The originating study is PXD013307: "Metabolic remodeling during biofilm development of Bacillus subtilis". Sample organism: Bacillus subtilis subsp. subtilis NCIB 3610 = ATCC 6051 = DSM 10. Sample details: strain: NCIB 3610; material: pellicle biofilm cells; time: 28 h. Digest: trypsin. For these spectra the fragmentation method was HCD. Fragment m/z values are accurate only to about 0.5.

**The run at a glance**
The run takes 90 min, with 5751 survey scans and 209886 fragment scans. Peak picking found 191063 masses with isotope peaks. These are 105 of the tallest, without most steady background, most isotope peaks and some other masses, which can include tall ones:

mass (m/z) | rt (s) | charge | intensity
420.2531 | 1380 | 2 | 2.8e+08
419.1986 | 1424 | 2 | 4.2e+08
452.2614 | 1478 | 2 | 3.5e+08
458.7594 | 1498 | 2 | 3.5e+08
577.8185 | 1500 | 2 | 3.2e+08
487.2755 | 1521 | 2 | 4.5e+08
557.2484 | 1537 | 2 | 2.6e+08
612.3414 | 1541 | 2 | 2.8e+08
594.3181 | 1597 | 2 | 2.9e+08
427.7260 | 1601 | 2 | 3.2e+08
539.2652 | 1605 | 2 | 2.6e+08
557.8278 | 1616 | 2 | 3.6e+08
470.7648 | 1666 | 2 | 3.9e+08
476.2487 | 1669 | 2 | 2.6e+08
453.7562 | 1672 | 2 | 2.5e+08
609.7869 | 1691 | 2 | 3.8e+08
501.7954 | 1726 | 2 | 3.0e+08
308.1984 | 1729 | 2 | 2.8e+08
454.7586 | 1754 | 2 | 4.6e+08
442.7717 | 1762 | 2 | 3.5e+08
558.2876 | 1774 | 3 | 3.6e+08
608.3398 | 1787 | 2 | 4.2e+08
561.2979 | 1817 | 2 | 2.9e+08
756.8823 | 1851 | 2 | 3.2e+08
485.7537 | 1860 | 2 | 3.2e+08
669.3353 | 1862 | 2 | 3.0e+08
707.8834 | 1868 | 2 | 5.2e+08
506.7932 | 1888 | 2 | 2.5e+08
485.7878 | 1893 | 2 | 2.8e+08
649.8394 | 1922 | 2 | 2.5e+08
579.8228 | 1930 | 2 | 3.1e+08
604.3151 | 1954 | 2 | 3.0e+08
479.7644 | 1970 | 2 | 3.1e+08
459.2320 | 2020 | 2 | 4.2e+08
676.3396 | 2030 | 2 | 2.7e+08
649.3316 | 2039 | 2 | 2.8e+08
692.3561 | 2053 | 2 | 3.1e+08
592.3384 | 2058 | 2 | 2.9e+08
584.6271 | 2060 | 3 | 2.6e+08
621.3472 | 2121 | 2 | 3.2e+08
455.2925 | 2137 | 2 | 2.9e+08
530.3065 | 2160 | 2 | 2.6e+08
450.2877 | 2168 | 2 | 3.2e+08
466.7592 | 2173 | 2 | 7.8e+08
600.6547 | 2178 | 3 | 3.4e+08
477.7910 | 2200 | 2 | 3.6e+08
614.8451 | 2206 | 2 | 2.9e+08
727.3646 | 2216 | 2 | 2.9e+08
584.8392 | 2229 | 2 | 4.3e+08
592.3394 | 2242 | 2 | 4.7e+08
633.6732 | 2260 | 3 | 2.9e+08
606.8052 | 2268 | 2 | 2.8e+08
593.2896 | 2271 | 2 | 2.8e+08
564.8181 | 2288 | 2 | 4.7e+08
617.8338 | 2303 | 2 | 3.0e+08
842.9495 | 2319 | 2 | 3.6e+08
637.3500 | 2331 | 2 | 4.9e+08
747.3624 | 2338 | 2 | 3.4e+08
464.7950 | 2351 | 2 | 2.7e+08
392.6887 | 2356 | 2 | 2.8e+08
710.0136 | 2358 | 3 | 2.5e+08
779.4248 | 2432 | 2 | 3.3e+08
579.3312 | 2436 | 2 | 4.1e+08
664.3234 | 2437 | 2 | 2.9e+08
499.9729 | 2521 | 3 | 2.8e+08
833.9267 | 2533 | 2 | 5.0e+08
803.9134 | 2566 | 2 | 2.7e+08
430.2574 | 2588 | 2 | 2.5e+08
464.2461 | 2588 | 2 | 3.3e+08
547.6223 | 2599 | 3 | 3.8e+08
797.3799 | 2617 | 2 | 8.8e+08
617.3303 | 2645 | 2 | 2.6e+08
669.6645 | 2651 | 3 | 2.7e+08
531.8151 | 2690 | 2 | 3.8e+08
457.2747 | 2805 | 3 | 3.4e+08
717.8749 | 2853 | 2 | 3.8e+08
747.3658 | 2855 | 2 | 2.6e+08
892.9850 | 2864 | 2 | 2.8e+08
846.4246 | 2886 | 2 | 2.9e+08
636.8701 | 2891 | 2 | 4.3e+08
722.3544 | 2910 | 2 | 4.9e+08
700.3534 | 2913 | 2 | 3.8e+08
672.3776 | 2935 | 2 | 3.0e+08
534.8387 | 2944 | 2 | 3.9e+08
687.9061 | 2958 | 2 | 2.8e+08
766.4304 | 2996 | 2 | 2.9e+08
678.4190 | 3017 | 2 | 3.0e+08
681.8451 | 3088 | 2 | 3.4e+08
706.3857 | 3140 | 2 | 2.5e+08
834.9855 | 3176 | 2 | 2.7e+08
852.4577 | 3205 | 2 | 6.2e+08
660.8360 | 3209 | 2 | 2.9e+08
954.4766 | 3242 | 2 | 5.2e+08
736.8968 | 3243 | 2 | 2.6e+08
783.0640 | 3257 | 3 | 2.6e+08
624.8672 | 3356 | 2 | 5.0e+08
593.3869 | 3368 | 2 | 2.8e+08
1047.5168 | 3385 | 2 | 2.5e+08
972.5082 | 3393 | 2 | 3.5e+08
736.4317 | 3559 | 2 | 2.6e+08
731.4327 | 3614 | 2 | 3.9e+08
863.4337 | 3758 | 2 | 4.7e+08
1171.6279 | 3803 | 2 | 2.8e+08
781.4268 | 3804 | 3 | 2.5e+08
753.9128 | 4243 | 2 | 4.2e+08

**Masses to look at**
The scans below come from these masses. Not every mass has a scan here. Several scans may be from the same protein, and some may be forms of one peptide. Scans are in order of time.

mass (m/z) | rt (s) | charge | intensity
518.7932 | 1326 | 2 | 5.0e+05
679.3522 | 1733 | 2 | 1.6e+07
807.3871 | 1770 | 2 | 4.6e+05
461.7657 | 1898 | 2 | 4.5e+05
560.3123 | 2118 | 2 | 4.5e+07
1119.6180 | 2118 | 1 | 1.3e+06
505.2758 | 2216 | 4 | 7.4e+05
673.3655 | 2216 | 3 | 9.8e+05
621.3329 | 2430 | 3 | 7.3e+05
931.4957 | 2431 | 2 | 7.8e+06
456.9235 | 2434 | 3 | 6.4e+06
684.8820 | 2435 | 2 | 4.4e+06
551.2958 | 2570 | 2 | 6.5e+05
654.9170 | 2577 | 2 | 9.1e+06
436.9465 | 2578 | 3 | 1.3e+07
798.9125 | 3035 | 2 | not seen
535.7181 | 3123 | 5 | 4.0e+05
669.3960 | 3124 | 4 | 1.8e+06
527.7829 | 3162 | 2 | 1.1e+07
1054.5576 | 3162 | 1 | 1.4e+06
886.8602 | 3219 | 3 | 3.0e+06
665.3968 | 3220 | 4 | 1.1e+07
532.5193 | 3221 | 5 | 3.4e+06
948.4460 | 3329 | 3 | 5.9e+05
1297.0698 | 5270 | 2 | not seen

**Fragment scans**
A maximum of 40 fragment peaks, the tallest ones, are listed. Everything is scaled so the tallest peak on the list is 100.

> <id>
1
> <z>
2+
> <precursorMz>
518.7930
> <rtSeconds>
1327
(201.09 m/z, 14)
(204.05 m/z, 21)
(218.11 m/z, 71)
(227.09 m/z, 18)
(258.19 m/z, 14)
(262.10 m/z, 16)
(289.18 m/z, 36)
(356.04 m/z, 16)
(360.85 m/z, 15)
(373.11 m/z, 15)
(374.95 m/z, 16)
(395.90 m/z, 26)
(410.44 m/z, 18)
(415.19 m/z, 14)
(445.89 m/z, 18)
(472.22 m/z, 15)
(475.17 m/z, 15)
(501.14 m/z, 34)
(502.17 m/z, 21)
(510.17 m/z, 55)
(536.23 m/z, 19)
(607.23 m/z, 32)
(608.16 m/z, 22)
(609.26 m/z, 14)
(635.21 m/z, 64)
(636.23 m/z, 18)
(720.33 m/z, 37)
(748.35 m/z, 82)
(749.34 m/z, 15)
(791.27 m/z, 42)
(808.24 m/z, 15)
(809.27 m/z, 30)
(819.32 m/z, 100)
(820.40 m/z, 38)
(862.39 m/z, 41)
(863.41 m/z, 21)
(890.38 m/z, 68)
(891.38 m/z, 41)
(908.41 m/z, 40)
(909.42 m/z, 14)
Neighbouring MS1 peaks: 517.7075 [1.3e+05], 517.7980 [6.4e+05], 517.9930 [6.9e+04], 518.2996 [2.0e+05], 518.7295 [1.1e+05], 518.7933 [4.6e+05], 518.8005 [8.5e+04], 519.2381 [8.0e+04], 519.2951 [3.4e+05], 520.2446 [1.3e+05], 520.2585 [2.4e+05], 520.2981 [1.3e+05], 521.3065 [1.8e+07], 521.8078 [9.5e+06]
Peptide candidates:
- SREYVLAAK	99%
From: Oligopeptide transport system permease protein AppC (appC, P42063)
Matched peaks: 218.11 -> y2, 289.18 -> y3, 501.14 -> y5, 475.17 -> y8^2+, 373.11 -> b3, 536.23 -> b4, 635.21 -> b5, 748.35 -> b6, 819.32 -> b7, 890.38 -> b8, 445.89 -> b8^2+, 201.09 -> y2-NH3, 227.09 -> b2-NH3, 356.04 -> b3-NH3, 636.23 -> b5 iso1, 749.34 -> b6 iso1, 820.40 -> b7 iso1, 891.38 -> b8 iso1

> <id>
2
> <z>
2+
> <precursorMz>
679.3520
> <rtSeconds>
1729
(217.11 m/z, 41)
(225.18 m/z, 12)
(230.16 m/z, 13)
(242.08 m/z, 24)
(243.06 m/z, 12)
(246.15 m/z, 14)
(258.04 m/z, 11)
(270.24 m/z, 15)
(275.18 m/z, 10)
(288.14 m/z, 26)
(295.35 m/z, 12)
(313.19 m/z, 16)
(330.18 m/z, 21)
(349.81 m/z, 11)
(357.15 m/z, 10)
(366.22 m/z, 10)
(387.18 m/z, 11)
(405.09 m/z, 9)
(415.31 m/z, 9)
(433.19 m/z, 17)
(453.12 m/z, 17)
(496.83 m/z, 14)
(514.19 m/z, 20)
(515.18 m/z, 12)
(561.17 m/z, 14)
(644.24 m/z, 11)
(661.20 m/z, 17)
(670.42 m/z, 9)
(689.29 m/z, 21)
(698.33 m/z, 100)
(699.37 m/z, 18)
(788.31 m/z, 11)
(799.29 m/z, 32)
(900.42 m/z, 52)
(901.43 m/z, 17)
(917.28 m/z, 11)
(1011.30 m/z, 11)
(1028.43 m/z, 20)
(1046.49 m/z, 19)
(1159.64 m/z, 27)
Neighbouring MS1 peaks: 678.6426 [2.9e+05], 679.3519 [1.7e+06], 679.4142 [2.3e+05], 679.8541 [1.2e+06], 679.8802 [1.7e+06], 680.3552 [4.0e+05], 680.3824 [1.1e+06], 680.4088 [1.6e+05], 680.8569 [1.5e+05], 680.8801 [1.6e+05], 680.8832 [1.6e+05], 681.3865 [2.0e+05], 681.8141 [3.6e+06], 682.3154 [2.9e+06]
Peptide candidates:
- SELQTTPSPEIR	99%
From: Oligopeptide transport system permease protein AppC (appC, P42063)
Matched peaks: 288.14 -> y2, 514.19 -> y4, 698.33 -> y6, 349.81 -> y6^2+, 799.29 -> y7, 900.42 -> y8, 1028.43 -> y9, 217.11 -> b2, 330.18 -> b3, 670.42 -> precursor-H2O^2+, 699.37 -> y6 iso1, 901.43 -> y8 iso1

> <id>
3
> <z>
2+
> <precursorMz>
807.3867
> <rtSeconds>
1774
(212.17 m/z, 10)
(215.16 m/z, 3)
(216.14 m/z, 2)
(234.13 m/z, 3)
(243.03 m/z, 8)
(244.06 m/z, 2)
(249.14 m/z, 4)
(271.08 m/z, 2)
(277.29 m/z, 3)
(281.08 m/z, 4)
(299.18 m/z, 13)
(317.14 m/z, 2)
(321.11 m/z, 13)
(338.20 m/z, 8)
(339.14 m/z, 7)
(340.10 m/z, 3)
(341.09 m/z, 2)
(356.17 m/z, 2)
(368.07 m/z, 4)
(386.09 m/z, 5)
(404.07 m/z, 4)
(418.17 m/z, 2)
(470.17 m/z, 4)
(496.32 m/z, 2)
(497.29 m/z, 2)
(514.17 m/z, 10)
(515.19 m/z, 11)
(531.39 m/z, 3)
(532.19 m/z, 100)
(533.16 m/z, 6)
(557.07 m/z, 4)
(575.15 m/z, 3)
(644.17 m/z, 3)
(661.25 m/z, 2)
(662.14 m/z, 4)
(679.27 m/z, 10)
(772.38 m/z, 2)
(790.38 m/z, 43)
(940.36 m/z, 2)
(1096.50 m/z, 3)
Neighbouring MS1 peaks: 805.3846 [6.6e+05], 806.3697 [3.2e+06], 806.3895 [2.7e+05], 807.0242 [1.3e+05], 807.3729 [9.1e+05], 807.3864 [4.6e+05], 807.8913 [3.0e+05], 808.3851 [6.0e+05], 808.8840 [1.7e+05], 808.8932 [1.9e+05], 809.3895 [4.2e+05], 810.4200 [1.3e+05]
Peptide candidates: unknown

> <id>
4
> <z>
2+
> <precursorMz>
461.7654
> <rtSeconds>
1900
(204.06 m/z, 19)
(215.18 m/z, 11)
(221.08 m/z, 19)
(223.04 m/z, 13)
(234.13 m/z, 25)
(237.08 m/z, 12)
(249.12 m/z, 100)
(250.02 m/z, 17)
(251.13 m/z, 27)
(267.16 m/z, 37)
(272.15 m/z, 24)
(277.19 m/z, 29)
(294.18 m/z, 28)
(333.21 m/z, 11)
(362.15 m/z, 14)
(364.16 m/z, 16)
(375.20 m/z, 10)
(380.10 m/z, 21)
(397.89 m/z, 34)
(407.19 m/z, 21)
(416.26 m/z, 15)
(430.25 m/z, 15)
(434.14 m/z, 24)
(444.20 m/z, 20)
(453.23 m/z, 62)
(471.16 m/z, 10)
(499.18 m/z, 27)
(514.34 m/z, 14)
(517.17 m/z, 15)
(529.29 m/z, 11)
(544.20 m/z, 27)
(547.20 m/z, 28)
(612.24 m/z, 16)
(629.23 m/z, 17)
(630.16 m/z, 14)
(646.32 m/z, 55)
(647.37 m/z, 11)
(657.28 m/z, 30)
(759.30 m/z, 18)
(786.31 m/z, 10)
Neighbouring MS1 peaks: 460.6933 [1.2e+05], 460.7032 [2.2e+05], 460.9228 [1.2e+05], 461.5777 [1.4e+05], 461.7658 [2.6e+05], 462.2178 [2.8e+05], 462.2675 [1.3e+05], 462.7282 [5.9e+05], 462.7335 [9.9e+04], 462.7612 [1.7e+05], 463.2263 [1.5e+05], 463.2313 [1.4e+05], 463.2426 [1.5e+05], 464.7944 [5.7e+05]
Peptide candidates:
- YLVLTEGK	99%
From: Probable iron-sulfur-binding oxidoreductase FadF (fadF, P45866)
Matched peaks: 204.06 -> y2, 333.21 -> y3, 434.14 -> y4, 547.20 -> y5, 646.32 -> y6, 759.30 -> y7, 277.19 -> b2, 629.23 -> y6-NH3, 471.16 -> b4-H2O, 249.12 -> a2, 647.37 -> y6 iso1

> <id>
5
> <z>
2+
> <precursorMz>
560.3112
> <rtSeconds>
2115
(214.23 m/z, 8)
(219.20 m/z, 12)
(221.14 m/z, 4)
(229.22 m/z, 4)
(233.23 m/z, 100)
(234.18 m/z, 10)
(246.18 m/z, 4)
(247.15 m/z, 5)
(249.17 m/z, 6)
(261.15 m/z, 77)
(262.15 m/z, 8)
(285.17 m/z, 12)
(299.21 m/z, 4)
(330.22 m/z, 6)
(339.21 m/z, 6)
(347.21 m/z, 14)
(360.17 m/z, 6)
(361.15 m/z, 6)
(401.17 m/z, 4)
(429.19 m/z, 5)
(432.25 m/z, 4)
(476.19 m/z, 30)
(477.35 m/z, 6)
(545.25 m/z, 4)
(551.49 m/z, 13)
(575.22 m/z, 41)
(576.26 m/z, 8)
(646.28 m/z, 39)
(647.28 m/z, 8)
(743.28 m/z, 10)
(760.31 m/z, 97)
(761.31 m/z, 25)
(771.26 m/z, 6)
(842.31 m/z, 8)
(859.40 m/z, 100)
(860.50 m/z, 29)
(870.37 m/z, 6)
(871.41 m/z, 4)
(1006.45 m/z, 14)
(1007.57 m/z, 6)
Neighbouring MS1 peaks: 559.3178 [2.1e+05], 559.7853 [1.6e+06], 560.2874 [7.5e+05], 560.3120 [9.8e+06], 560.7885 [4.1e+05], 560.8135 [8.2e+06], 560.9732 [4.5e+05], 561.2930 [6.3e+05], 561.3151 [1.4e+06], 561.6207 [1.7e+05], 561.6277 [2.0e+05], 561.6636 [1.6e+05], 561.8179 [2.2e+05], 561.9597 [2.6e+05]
Peptide candidates:
- LFVNAVETAR	99%
From: Uncharacterized protein YxbD (yxbD, P46328)
Matched peaks: 246.18 -> y2, 347.21 -> y3, 476.19 -> y4, 575.22 -> y5, 646.28 -> y6, 760.31 -> y7, 859.40 -> y8, 1006.45 -> y9, 261.15 -> b2, 360.17 -> b3, 545.25 -> b5, 330.22 -> y3-NH3, 743.28 -> y7-NH3, 842.31 -> y8-NH3, 233.23 -> a2, 551.49 -> precursor-H2O^2+, 477.35 -> y4 iso1, 576.26 -> y5 iso1, 647.28 -> y6 iso1, 761.31 -> y7 iso1, 860.50 -> y8 iso1, 1007.57 -> y9 iso1

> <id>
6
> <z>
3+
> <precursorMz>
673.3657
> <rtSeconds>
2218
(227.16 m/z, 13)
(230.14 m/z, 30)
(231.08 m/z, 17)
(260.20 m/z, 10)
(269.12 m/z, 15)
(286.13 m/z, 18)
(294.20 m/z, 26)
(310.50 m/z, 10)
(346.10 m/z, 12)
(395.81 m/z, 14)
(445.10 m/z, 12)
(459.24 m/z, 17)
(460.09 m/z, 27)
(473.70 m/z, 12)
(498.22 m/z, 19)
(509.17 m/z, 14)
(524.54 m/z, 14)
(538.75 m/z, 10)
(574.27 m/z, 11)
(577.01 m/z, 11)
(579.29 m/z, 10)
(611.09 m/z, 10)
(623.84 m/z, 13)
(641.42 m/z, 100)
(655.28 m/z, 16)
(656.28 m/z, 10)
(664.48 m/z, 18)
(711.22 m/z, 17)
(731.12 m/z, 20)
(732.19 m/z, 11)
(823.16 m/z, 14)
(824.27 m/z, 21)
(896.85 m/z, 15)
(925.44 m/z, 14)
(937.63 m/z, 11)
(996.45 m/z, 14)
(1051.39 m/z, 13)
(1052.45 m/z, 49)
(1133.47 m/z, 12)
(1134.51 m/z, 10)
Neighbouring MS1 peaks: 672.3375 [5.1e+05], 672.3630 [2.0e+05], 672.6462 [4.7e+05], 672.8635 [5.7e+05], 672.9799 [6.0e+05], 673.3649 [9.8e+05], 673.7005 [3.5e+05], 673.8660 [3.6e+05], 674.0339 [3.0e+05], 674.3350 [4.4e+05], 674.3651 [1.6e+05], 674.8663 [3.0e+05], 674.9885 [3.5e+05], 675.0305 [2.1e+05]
Peptide candidates:
- LITTNDNIHALAFYQKR	90%
From: Uncharacterized protein YxbD (yxbD, P46328)
Matched peaks: 925.44 -> y7, 996.45 -> y8, 1133.47 -> y9, 623.84 -> y10^2+, 896.85 -> y15^2+, 227.16 -> b2, 286.13 -> y2-NH3, 641.42 -> b6-NH3, 1134.51 -> y9 iso1

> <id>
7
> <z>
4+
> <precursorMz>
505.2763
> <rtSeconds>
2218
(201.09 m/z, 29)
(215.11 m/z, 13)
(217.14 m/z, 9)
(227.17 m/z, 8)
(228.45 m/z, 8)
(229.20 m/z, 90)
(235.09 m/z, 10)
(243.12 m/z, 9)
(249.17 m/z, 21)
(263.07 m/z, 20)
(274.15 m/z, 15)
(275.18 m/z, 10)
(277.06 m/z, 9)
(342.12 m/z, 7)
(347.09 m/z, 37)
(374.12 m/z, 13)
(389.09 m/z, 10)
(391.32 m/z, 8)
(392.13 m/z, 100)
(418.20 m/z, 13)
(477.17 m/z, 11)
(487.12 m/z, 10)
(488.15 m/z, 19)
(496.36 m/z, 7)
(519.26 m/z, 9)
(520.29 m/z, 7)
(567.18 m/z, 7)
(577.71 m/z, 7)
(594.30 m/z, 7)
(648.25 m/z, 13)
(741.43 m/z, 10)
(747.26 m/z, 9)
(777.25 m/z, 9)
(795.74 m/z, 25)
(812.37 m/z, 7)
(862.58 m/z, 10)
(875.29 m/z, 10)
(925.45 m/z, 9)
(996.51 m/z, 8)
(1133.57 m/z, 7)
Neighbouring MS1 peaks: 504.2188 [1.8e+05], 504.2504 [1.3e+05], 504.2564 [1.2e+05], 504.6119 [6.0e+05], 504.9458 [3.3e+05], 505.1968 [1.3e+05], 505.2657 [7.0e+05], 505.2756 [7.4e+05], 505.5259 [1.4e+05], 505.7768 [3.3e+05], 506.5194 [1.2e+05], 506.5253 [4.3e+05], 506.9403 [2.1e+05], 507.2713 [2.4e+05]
Same neutral mass as scan 6, in a different charge state and at about the same time. Recurring here: that scan's b2, y7, y8 and y9.
Peptide candidates:
- LITTNDNIHALAFYQKR	90%
From: Uncharacterized protein YxbD (yxbD, P46328)
Matched peaks: 594.30 -> y4, 741.43 -> y5, 812.37 -> y6, 925.45 -> y7, 996.51 -> y8, 1133.57 -> y9, 567.18 -> y9^2+, 795.74 -> y13^2+, 227.17 -> b2

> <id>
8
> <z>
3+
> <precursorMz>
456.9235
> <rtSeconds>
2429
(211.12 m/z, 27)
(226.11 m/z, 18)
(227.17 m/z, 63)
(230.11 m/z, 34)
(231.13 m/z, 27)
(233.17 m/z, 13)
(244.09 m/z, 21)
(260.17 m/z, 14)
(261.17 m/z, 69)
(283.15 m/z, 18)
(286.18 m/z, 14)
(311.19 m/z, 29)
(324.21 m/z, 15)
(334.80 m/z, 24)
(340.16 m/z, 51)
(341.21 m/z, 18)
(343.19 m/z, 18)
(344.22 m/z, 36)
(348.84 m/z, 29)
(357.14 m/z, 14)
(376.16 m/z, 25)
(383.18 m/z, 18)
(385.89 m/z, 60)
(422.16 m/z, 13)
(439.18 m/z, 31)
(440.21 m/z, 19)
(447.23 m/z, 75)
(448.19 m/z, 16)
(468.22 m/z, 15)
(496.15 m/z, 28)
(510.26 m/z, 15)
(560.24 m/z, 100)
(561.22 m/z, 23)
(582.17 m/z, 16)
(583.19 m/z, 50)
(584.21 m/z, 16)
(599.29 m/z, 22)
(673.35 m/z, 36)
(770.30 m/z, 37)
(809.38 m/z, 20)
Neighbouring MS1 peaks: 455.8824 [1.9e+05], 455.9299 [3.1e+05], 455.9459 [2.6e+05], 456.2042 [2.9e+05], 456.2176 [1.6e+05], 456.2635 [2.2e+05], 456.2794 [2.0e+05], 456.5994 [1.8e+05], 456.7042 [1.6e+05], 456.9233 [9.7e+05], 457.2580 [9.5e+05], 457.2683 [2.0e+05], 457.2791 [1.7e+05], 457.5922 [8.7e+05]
Peptide candidates:
- MKPEIPLLADNK	99%
From: Uncharacterized protein YxbD (yxbD, P46328)
Matched peaks: 261.17 -> y2, 376.16 -> y3, 447.23 -> y4, 560.24 -> y5, 673.35 -> y6, 770.30 -> y7, 385.89 -> y7^2+, 260.17 -> b2, 357.14 -> b3, 599.29 -> b5, 348.84 -> b6^2+, 809.38 -> b7, 468.22 -> b4-H2O, 244.09 -> y2-NH3 or b4^2+, 448.19 -> y4 iso1, 561.22 -> y5 iso1

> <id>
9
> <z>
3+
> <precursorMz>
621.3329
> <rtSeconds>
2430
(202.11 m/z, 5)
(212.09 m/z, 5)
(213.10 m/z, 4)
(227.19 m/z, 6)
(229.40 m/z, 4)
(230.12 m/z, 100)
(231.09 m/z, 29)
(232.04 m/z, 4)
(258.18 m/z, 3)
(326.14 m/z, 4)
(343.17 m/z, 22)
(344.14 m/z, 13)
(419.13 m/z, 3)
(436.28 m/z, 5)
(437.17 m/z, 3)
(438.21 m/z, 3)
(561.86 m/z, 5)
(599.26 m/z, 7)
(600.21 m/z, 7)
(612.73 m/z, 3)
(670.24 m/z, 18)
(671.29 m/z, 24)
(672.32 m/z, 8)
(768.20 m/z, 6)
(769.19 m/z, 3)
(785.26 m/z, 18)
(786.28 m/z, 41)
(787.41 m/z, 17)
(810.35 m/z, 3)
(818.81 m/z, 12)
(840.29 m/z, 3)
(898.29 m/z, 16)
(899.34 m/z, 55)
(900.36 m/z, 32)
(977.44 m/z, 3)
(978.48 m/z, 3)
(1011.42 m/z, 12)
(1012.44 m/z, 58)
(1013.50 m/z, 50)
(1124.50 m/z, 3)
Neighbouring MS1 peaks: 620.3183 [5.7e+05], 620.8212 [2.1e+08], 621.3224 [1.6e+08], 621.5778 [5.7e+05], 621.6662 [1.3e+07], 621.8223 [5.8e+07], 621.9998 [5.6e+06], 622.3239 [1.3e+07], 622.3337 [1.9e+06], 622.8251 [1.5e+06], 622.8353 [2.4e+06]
Against scan 6, the neutral mass is about 156.10 Da lighter. The peaks in common include scan 6's b2. Moved by the same mass, divided by the ion's charge: that scan's y8 to 840.29 (y7 here), y9 to 977.44 (y8 here), y15^2+ to 818.81 (y14^2+ here).
Peptide candidates:
- LITTNDNIHALAFYQK	90%
From: Uncharacterized protein YxbD (yxbD, P46328)
Matched peaks: 438.21 -> y3, 840.29 -> y7, 977.44 -> y8, 768.20 -> y13^2+, 818.81 -> y14^2+, 227.19 -> b2, 258.18 -> y2-NH3, 785.26 -> b14-H2O^2+

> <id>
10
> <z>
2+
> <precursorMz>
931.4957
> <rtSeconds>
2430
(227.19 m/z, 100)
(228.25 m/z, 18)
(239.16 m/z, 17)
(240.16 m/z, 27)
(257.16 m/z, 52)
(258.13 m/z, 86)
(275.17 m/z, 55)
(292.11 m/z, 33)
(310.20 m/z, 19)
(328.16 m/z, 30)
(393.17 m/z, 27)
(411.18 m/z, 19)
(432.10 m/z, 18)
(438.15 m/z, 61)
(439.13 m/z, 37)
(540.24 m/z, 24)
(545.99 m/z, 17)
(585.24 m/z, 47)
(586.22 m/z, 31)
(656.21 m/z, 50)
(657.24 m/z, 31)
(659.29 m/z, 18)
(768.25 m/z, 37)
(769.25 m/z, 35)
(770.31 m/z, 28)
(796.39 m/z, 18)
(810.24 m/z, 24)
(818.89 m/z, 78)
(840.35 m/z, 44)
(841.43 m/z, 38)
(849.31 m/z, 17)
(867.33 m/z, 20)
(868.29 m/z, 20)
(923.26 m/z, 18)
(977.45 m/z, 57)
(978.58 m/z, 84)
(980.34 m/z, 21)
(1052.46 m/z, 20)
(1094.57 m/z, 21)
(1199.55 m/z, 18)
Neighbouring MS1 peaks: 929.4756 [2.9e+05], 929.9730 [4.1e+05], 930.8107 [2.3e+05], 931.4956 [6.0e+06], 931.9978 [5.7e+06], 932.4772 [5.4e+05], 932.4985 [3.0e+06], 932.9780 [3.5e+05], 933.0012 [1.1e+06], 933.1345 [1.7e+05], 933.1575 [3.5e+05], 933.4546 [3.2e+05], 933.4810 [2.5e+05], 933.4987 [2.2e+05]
Same neutral mass as scan 9, in a different charge state and at about the same time. Shared peaks include that scan's b2, y3, y7, y8, y13^2+ and y14^2+.
Peptide candidates:
- LITTNDNIHALAFYQK	99%
From: Uncharacterized protein YxbD (yxbD, P46328)
Matched peaks: 275.17 -> y2, 438.15 -> y3, 585.24 -> y4, 656.21 -> y5, 840.35 -> y7, 977.45 -> y8, 545.99 -> y9^2+, 768.25 -> y13^2+, 818.89 -> y14^2+, 227.19 -> b2, 328.16 -> b3, 257.16 -> y2-H2O, 310.20 -> b3-H2O, 411.18 -> b4-H2O, 867.33 -> b8-H2O, 868.29 -> b8-NH3, 923.26 -> precursor-NH3^2+

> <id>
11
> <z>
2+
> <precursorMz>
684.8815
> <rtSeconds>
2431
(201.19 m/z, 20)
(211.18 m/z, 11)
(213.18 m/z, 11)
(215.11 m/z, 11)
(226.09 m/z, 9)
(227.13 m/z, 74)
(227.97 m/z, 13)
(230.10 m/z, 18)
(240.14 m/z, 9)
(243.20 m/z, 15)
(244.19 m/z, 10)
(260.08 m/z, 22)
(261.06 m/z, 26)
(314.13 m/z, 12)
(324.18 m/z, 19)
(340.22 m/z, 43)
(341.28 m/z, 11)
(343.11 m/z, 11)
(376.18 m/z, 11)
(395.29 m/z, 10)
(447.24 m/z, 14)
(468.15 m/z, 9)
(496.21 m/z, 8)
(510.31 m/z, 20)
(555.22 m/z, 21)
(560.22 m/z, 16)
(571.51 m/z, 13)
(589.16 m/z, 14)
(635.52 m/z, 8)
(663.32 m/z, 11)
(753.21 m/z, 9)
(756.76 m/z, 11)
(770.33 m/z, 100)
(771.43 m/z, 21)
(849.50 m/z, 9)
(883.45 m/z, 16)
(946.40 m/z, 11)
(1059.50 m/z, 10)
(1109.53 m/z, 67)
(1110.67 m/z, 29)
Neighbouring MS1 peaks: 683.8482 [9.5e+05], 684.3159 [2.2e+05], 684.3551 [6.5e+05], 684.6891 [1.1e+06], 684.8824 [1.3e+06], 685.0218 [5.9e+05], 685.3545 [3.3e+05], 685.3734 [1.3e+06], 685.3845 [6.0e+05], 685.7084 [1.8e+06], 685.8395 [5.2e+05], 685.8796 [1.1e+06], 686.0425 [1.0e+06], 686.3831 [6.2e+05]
The same neutral mass as scan 8, in a different charge state and at about the same time. The peaks in common include scan 8's b2, y2, y3, y4, y5 and y7.
Peptide candidates:
- MKPEIPLLADNK	99%
From: Uncharacterized protein YxbD (yxbD, P46328)
Matched peaks: 261.06 -> y2, 376.18 -> y3, 447.24 -> y4, 560.22 -> y5, 770.33 -> y7, 883.45 -> y8, 1109.53 -> y10, 260.08 -> b2, 468.15 -> b4-H2O, 555.22 -> y10^2+ or b10^2+, 771.43 -> y7 iso1, 1110.67 -> y10 iso1

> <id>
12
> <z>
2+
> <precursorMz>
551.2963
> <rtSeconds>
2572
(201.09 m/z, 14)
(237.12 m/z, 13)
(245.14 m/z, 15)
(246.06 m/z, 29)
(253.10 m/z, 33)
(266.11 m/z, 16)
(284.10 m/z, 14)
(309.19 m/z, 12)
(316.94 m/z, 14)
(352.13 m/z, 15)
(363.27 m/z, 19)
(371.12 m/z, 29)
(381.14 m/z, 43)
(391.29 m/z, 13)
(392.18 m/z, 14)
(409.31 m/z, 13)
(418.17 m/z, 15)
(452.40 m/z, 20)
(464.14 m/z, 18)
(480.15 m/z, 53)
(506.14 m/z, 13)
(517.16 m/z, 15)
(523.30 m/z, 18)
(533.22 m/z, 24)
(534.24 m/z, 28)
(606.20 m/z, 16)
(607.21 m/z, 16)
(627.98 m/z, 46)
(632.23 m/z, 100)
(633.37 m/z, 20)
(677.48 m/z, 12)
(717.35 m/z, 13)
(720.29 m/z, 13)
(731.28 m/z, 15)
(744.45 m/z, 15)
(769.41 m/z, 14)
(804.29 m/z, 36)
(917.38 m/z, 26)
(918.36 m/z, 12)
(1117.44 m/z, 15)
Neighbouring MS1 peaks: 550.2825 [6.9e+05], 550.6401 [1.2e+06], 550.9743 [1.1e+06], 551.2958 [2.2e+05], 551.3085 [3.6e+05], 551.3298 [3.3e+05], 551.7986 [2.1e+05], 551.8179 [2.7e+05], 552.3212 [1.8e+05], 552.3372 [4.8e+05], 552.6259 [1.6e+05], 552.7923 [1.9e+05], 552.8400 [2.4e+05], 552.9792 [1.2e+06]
Peptide candidates:
- SPWVPAAAFR	90%
From: Probable iron-sulfur-binding oxidoreductase FadF (fadF, P45866)
Matched peaks: 464.14 -> y4, 632.23 -> y6, 731.28 -> y7, 917.38 -> y8, 371.12 -> b3, 633.37 -> y6 iso1, 918.36 -> y8 iso1

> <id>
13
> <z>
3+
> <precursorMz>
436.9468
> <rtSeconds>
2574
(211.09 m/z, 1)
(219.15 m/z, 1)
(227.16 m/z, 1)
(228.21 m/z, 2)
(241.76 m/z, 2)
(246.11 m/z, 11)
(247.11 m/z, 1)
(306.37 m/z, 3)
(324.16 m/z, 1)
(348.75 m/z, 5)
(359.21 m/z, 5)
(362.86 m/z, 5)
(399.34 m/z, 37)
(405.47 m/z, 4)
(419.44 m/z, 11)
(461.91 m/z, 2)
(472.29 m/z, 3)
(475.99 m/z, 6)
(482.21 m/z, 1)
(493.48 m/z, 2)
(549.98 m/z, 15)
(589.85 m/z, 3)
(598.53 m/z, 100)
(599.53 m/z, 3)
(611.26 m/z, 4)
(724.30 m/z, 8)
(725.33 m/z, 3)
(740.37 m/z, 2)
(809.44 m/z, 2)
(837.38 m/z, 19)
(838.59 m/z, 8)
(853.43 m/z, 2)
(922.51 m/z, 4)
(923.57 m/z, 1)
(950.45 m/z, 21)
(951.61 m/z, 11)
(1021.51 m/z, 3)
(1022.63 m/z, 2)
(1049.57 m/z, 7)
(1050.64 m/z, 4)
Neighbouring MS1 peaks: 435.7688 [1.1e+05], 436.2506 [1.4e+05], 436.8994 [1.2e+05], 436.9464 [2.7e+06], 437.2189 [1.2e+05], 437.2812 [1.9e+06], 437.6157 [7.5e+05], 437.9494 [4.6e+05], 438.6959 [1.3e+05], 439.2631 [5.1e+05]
Peptide candidates:
- IPIRDELLLVK	99%
From: Uncharacterized protein YxbD (yxbD, P46328)
Matched peaks: 246.11 -> y2, 359.21 -> y3, 472.29 -> y4, 493.48 -> y8^2+, 549.98 -> y9^2+, 598.53 -> y10^2+, 399.34 -> y10^3+, 211.09 -> b2, 324.16 -> b3, 724.30 -> b6, 362.86 -> b6^2+, 837.38 -> b7, 419.44 -> b7^2+, 950.45 -> b8, 475.99 -> b8^2+, 348.75 -> y6-H2O^2+, 725.33 -> b6 iso1, 951.61 -> b8 iso1

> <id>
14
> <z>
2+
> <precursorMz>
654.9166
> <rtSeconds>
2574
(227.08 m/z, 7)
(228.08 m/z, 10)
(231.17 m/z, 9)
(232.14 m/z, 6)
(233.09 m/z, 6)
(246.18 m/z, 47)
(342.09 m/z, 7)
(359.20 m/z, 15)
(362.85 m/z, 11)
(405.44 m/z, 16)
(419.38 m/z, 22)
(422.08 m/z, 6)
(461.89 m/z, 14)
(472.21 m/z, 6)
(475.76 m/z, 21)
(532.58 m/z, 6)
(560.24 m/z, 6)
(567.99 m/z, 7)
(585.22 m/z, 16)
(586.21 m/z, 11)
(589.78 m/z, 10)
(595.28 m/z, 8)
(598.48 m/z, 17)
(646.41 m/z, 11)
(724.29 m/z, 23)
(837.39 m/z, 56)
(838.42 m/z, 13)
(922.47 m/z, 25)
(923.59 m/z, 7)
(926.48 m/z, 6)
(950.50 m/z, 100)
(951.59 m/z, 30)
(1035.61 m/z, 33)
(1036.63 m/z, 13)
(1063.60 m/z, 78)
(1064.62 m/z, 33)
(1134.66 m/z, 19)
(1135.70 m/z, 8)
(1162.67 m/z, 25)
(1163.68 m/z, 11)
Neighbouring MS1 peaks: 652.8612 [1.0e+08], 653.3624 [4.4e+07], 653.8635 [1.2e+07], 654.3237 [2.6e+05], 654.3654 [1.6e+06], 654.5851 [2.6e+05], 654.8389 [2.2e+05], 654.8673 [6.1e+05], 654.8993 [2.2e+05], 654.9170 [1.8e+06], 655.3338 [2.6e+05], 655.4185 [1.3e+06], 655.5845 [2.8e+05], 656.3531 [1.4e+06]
The same neutral mass as scan 13, in a different charge state and at about the same time. Recurring here: scan 13's b7, b7^2+, b8, b8^2+, y2, y3, y4 and y10^2+.
Peptide candidates:
- IPIRDELLLVK	99%
From: Uncharacterized protein YxbD (yxbD, P46328)
Matched peaks: 246.18 -> y2, 359.20 -> y3, 472.21 -> y4, 598.48 -> y10^2+, 595.28 -> b5, 724.29 -> b6, 362.85 -> b6^2+, 837.39 -> b7, 419.38 -> b7^2+, 950.50 -> b8, 475.76 -> b8^2+, 1063.60 -> b9, 1162.67 -> b10, 228.08 -> y2-H2O, 342.09 -> y3-NH3, 922.47 -> a8, 1035.61 -> a9, 1134.66 -> a10, 838.42 -> b7 iso1, 951.59 -> b8 iso1, 1064.62 -> b9 iso1, 1163.68 -> b10 iso1

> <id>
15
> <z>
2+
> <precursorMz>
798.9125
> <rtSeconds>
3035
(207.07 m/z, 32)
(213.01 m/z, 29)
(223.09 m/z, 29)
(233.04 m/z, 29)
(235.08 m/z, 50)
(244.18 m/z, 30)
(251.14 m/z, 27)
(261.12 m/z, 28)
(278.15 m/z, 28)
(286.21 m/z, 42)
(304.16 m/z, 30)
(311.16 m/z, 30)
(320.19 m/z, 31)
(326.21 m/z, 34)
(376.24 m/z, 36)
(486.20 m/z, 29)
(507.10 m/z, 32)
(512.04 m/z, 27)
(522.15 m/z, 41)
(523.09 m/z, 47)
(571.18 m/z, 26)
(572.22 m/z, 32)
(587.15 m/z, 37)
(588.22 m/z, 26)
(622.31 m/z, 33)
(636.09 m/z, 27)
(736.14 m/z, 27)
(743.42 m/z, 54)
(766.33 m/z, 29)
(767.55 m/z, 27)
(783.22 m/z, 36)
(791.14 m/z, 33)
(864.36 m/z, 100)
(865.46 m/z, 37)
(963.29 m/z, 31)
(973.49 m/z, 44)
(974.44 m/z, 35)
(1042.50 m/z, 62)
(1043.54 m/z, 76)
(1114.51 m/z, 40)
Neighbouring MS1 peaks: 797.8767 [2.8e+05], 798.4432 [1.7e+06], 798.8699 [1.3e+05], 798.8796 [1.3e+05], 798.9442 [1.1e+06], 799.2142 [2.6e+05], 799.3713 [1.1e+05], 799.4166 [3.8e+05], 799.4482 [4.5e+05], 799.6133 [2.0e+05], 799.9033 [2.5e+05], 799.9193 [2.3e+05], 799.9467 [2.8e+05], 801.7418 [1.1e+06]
Peptide candidates: not identified

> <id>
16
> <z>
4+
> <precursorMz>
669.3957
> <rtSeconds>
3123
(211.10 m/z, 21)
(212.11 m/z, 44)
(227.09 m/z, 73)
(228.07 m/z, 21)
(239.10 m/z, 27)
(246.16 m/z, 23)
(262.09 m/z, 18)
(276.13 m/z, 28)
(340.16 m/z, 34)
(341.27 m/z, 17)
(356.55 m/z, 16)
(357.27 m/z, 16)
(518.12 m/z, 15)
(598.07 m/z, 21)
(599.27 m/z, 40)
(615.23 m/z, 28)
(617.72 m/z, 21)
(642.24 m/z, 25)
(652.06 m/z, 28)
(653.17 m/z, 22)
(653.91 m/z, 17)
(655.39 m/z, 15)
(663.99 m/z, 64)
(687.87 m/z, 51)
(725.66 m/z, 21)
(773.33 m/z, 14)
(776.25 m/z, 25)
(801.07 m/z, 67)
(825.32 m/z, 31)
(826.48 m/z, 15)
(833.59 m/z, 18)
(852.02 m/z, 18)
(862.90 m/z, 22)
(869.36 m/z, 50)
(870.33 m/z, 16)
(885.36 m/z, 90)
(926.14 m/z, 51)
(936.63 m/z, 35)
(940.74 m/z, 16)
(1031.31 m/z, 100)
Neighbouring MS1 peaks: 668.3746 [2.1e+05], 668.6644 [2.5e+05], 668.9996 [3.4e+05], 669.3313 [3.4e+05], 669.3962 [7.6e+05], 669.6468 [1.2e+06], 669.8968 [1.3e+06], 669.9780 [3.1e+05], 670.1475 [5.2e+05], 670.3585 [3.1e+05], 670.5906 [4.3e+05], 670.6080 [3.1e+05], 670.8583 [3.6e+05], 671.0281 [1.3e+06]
Peptide candidates:
- M(ox)KPEIPLLADNKIPIRDELLLVK	99%
From: Uncharacterized protein YxbD (yxbD, P46328)
Matched peaks: 246.16 -> y2, 776.25 -> y13^2+, 833.59 -> y14^2+, 869.36 -> y15^2+, 617.72 -> y16^3+, 687.87 -> y18^3+, 276.13 -> b2, 615.23 -> b5, 356.55 -> b6^2+, 825.32 -> b7, 655.39 -> y11^2+ or y17^3+, 826.48 -> b7 iso1

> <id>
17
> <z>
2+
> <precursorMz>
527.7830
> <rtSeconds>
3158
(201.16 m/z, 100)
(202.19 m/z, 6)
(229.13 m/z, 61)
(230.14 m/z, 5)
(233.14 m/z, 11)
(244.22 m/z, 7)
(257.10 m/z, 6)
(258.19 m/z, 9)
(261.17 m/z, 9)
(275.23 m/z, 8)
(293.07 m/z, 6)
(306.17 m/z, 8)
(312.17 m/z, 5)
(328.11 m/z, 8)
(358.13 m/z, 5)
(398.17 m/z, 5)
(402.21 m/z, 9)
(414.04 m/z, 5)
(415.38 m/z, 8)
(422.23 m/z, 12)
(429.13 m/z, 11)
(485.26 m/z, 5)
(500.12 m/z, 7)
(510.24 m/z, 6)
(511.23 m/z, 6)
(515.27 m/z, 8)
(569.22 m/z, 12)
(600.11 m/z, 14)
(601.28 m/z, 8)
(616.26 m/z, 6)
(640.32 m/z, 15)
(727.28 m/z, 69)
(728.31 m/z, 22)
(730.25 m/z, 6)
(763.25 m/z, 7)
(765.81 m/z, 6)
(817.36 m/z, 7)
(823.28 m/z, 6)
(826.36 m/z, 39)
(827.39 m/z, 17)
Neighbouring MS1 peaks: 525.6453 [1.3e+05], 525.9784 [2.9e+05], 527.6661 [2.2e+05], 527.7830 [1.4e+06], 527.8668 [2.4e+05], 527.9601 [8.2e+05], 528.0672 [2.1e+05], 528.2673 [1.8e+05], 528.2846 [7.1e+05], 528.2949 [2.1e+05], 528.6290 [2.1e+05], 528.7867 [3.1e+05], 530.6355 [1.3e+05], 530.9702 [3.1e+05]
Peptide candidates:
- DLVSAFFQK	99%
From: Uncharacterized protein YxbD (yxbD, P46328)
Matched peaks: 275.23 -> y2, 422.23 -> y3, 569.22 -> y4, 640.32 -> y5, 727.28 -> y6, 826.36 -> y7, 229.13 -> b2, 328.11 -> b3, 415.38 -> b4, 257.10 -> y2-H2O, 258.19 -> y2-NH3, 201.16 -> a2, 728.31 -> y6 iso1, 827.39 -> y7 iso1

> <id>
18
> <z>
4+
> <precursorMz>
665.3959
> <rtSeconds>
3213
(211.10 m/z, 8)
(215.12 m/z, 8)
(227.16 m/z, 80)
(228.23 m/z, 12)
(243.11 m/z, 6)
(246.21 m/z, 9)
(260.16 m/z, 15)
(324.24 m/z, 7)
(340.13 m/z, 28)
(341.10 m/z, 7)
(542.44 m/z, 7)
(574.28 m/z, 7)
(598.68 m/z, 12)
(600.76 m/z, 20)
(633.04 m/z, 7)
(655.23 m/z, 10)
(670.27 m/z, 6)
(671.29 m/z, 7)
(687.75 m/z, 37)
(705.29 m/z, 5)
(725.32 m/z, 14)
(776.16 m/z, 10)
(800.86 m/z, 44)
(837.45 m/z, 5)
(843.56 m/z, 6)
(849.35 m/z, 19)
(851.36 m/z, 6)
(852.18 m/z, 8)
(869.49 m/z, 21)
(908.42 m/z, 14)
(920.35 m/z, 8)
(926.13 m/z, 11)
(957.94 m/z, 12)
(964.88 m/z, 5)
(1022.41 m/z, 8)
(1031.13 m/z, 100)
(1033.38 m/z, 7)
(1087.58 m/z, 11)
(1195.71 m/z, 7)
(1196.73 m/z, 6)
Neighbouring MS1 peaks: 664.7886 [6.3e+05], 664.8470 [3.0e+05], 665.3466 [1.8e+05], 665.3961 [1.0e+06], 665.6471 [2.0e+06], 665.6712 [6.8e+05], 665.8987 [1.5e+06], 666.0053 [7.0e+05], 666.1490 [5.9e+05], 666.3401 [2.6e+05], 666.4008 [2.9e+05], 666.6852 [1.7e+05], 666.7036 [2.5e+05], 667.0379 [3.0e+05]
Compared with scan 16, the neutral mass is about 16.00 Da lighter. Shared peaks include scan 16's y2, y13^2+, y15^2+ and y18^3+. Shifted by that mass: that scan's b2 to 260.16.
Peptide candidates:
- MKPEIPLLADNKIPIRDELLLVK	90%
From: Uncharacterized protein YxbD (yxbD, P46328)
Matched peaks: 246.21 -> y2, 1195.71 -> y10, 598.68 -> y10^2+, 776.16 -> y13^2+, 869.49 -> y15^2+, 687.75 -> y18^3+, 1087.58 -> y19^2+, 725.32 -> y19^3+, 800.86 -> y21^3+, 843.56 -> y22^3+, 260.16 -> b2, 243.11 -> b2-NH3, 340.13 -> b3-NH3, 655.23 -> y11^2+ or y17^3+, 1196.73 -> y10 iso1

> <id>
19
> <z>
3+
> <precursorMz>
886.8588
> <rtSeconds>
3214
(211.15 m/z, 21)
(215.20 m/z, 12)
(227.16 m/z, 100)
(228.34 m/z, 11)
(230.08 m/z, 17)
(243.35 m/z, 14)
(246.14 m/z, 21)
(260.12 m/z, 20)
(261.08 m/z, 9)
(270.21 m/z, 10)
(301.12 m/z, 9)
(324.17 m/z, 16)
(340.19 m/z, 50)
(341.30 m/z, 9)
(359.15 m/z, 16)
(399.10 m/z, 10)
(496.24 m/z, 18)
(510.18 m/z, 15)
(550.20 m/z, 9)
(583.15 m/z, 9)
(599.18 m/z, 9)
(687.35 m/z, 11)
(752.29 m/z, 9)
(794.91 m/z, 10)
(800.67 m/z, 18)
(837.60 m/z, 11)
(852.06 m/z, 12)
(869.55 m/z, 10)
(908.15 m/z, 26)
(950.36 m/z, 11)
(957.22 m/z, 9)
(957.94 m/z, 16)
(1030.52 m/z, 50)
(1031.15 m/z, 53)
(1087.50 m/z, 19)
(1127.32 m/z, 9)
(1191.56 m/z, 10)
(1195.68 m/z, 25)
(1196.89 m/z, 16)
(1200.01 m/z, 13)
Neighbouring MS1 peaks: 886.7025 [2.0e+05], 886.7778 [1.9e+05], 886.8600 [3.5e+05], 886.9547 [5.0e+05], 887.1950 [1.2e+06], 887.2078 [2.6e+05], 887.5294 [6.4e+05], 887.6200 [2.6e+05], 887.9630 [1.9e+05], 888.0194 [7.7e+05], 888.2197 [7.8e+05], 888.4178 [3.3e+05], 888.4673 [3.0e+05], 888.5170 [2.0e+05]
The same neutral mass as scan 18, in a different charge state and at about the same time. The peaks in common include scan 18's b2, y2, y10, y19^2+ and y21^3+.
Peptide candidates:
- MKPEIPLLADNKIPIRDELLLVK	90%
From: Uncharacterized protein YxbD (yxbD, P46328)
Matched peaks: 246.14 -> y2, 359.15 -> y3, 1195.68 -> y10, 1030.52 -> y18^2+, 1087.50 -> y19^2+, 1200.01 -> y21^2+, 800.67 -> y21^3+, 260.12 -> b2, 599.18 -> b5, 837.60 -> b15^2+, 340.19 -> b3-NH3

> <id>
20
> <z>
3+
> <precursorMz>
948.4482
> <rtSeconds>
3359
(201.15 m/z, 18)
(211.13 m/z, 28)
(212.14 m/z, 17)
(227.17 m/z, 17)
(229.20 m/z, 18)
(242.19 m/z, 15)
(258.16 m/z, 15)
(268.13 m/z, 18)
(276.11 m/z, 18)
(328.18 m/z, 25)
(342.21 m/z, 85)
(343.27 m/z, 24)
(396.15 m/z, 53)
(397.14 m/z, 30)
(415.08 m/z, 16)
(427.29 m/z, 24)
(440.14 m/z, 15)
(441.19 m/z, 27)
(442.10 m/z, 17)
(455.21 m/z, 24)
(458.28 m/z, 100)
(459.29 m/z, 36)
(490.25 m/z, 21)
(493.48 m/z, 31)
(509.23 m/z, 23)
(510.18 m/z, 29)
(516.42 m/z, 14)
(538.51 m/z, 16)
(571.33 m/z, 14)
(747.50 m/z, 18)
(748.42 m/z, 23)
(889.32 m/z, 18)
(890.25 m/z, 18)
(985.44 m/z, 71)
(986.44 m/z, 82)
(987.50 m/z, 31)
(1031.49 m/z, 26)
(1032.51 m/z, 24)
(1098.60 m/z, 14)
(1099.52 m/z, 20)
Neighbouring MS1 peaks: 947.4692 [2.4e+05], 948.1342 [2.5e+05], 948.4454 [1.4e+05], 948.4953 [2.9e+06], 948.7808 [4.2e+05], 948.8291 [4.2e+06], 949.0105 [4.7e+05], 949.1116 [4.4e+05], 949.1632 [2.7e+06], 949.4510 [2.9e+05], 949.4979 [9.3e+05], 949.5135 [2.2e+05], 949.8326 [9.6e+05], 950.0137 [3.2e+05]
Peptide candidates: not identified

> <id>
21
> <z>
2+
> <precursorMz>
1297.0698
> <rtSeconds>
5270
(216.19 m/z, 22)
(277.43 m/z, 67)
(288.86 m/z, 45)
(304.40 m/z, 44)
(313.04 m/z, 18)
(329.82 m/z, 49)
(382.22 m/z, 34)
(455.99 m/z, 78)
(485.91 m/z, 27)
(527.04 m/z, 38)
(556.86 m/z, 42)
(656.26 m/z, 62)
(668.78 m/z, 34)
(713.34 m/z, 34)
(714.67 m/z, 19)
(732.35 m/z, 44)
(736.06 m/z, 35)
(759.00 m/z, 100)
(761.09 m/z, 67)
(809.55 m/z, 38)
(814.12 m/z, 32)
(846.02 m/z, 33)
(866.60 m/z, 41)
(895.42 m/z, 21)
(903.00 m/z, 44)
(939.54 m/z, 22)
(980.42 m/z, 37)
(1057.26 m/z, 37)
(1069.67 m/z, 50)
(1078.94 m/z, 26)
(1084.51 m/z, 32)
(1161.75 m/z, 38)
Peptide candidates: no confident match

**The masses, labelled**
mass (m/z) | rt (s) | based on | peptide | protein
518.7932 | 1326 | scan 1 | SREYVLAAK | appC
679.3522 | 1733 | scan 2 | SELQTTPSPEIR | appC
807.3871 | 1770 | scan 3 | no label | -
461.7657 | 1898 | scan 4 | YLVLTEGK | fadF
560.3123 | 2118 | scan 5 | LFVNAVETAR | yxbD
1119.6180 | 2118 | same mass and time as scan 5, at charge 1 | LFVNAVETAR | yxbD
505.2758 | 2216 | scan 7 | LITTNDNIHALAFYQKR | yxbD
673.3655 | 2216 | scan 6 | LITTNDNIHALAFYQKR | yxbD
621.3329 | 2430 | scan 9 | LITTNDNIHALAFYQK | yxbD
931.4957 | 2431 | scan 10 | LITTNDNIHALAFYQK | yxbD
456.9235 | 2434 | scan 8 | MKPEIPLLADNK | yxbD
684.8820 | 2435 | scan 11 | MKPEIPLLADNK | yxbD
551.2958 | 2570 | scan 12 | SPWVPAAAFR | fadF
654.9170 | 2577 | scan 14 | IPIRDELLLVK | yxbD
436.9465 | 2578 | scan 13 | IPIRDELLLVK | yxbD
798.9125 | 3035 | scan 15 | no label | -
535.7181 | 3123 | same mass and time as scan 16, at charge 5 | M(ox)KPEIPLLADNKIPIRDELLLVK | yxbD
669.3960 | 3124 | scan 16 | M(ox)KPEIPLLADNKIPIRDELLLVK | yxbD
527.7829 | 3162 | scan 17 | DLVSAFFQK | yxbD
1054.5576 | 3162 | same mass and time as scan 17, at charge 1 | DLVSAFFQK | yxbD
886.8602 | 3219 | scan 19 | MKPEIPLLADNKIPIRDELLLVK | yxbD
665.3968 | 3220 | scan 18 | MKPEIPLLADNKIPIRDELLLVK | yxbD
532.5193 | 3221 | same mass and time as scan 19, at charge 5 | MKPEIPLLADNKIPIRDELLLVK | yxbD
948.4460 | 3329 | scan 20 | no label | -
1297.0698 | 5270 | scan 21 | no label | -

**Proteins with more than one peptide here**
- Scans 1 and 2: 2 peptides of Oligopeptide transport system permease protein AppC (appC, P42063). These scans cover residues 2-13 and 190-198 of its 303 residues.
- Scans 4 and 12: 2 peptides of Probable iron-sulfur-binding oxidoreductase FadF (fadF, P45866). These scans cover residues 320-329 and 397-404 of its 705 residues.
- Scans 5, 6, 7, 8, 9, 10, 11, 13, 14, 16, 17, 18 and 19: 7 peptides of Uncharacterized protein YxbD (yxbD, P46328). These scans cover residues 12-20, 100-116, 123-132 and 134-156 of its 159 residues.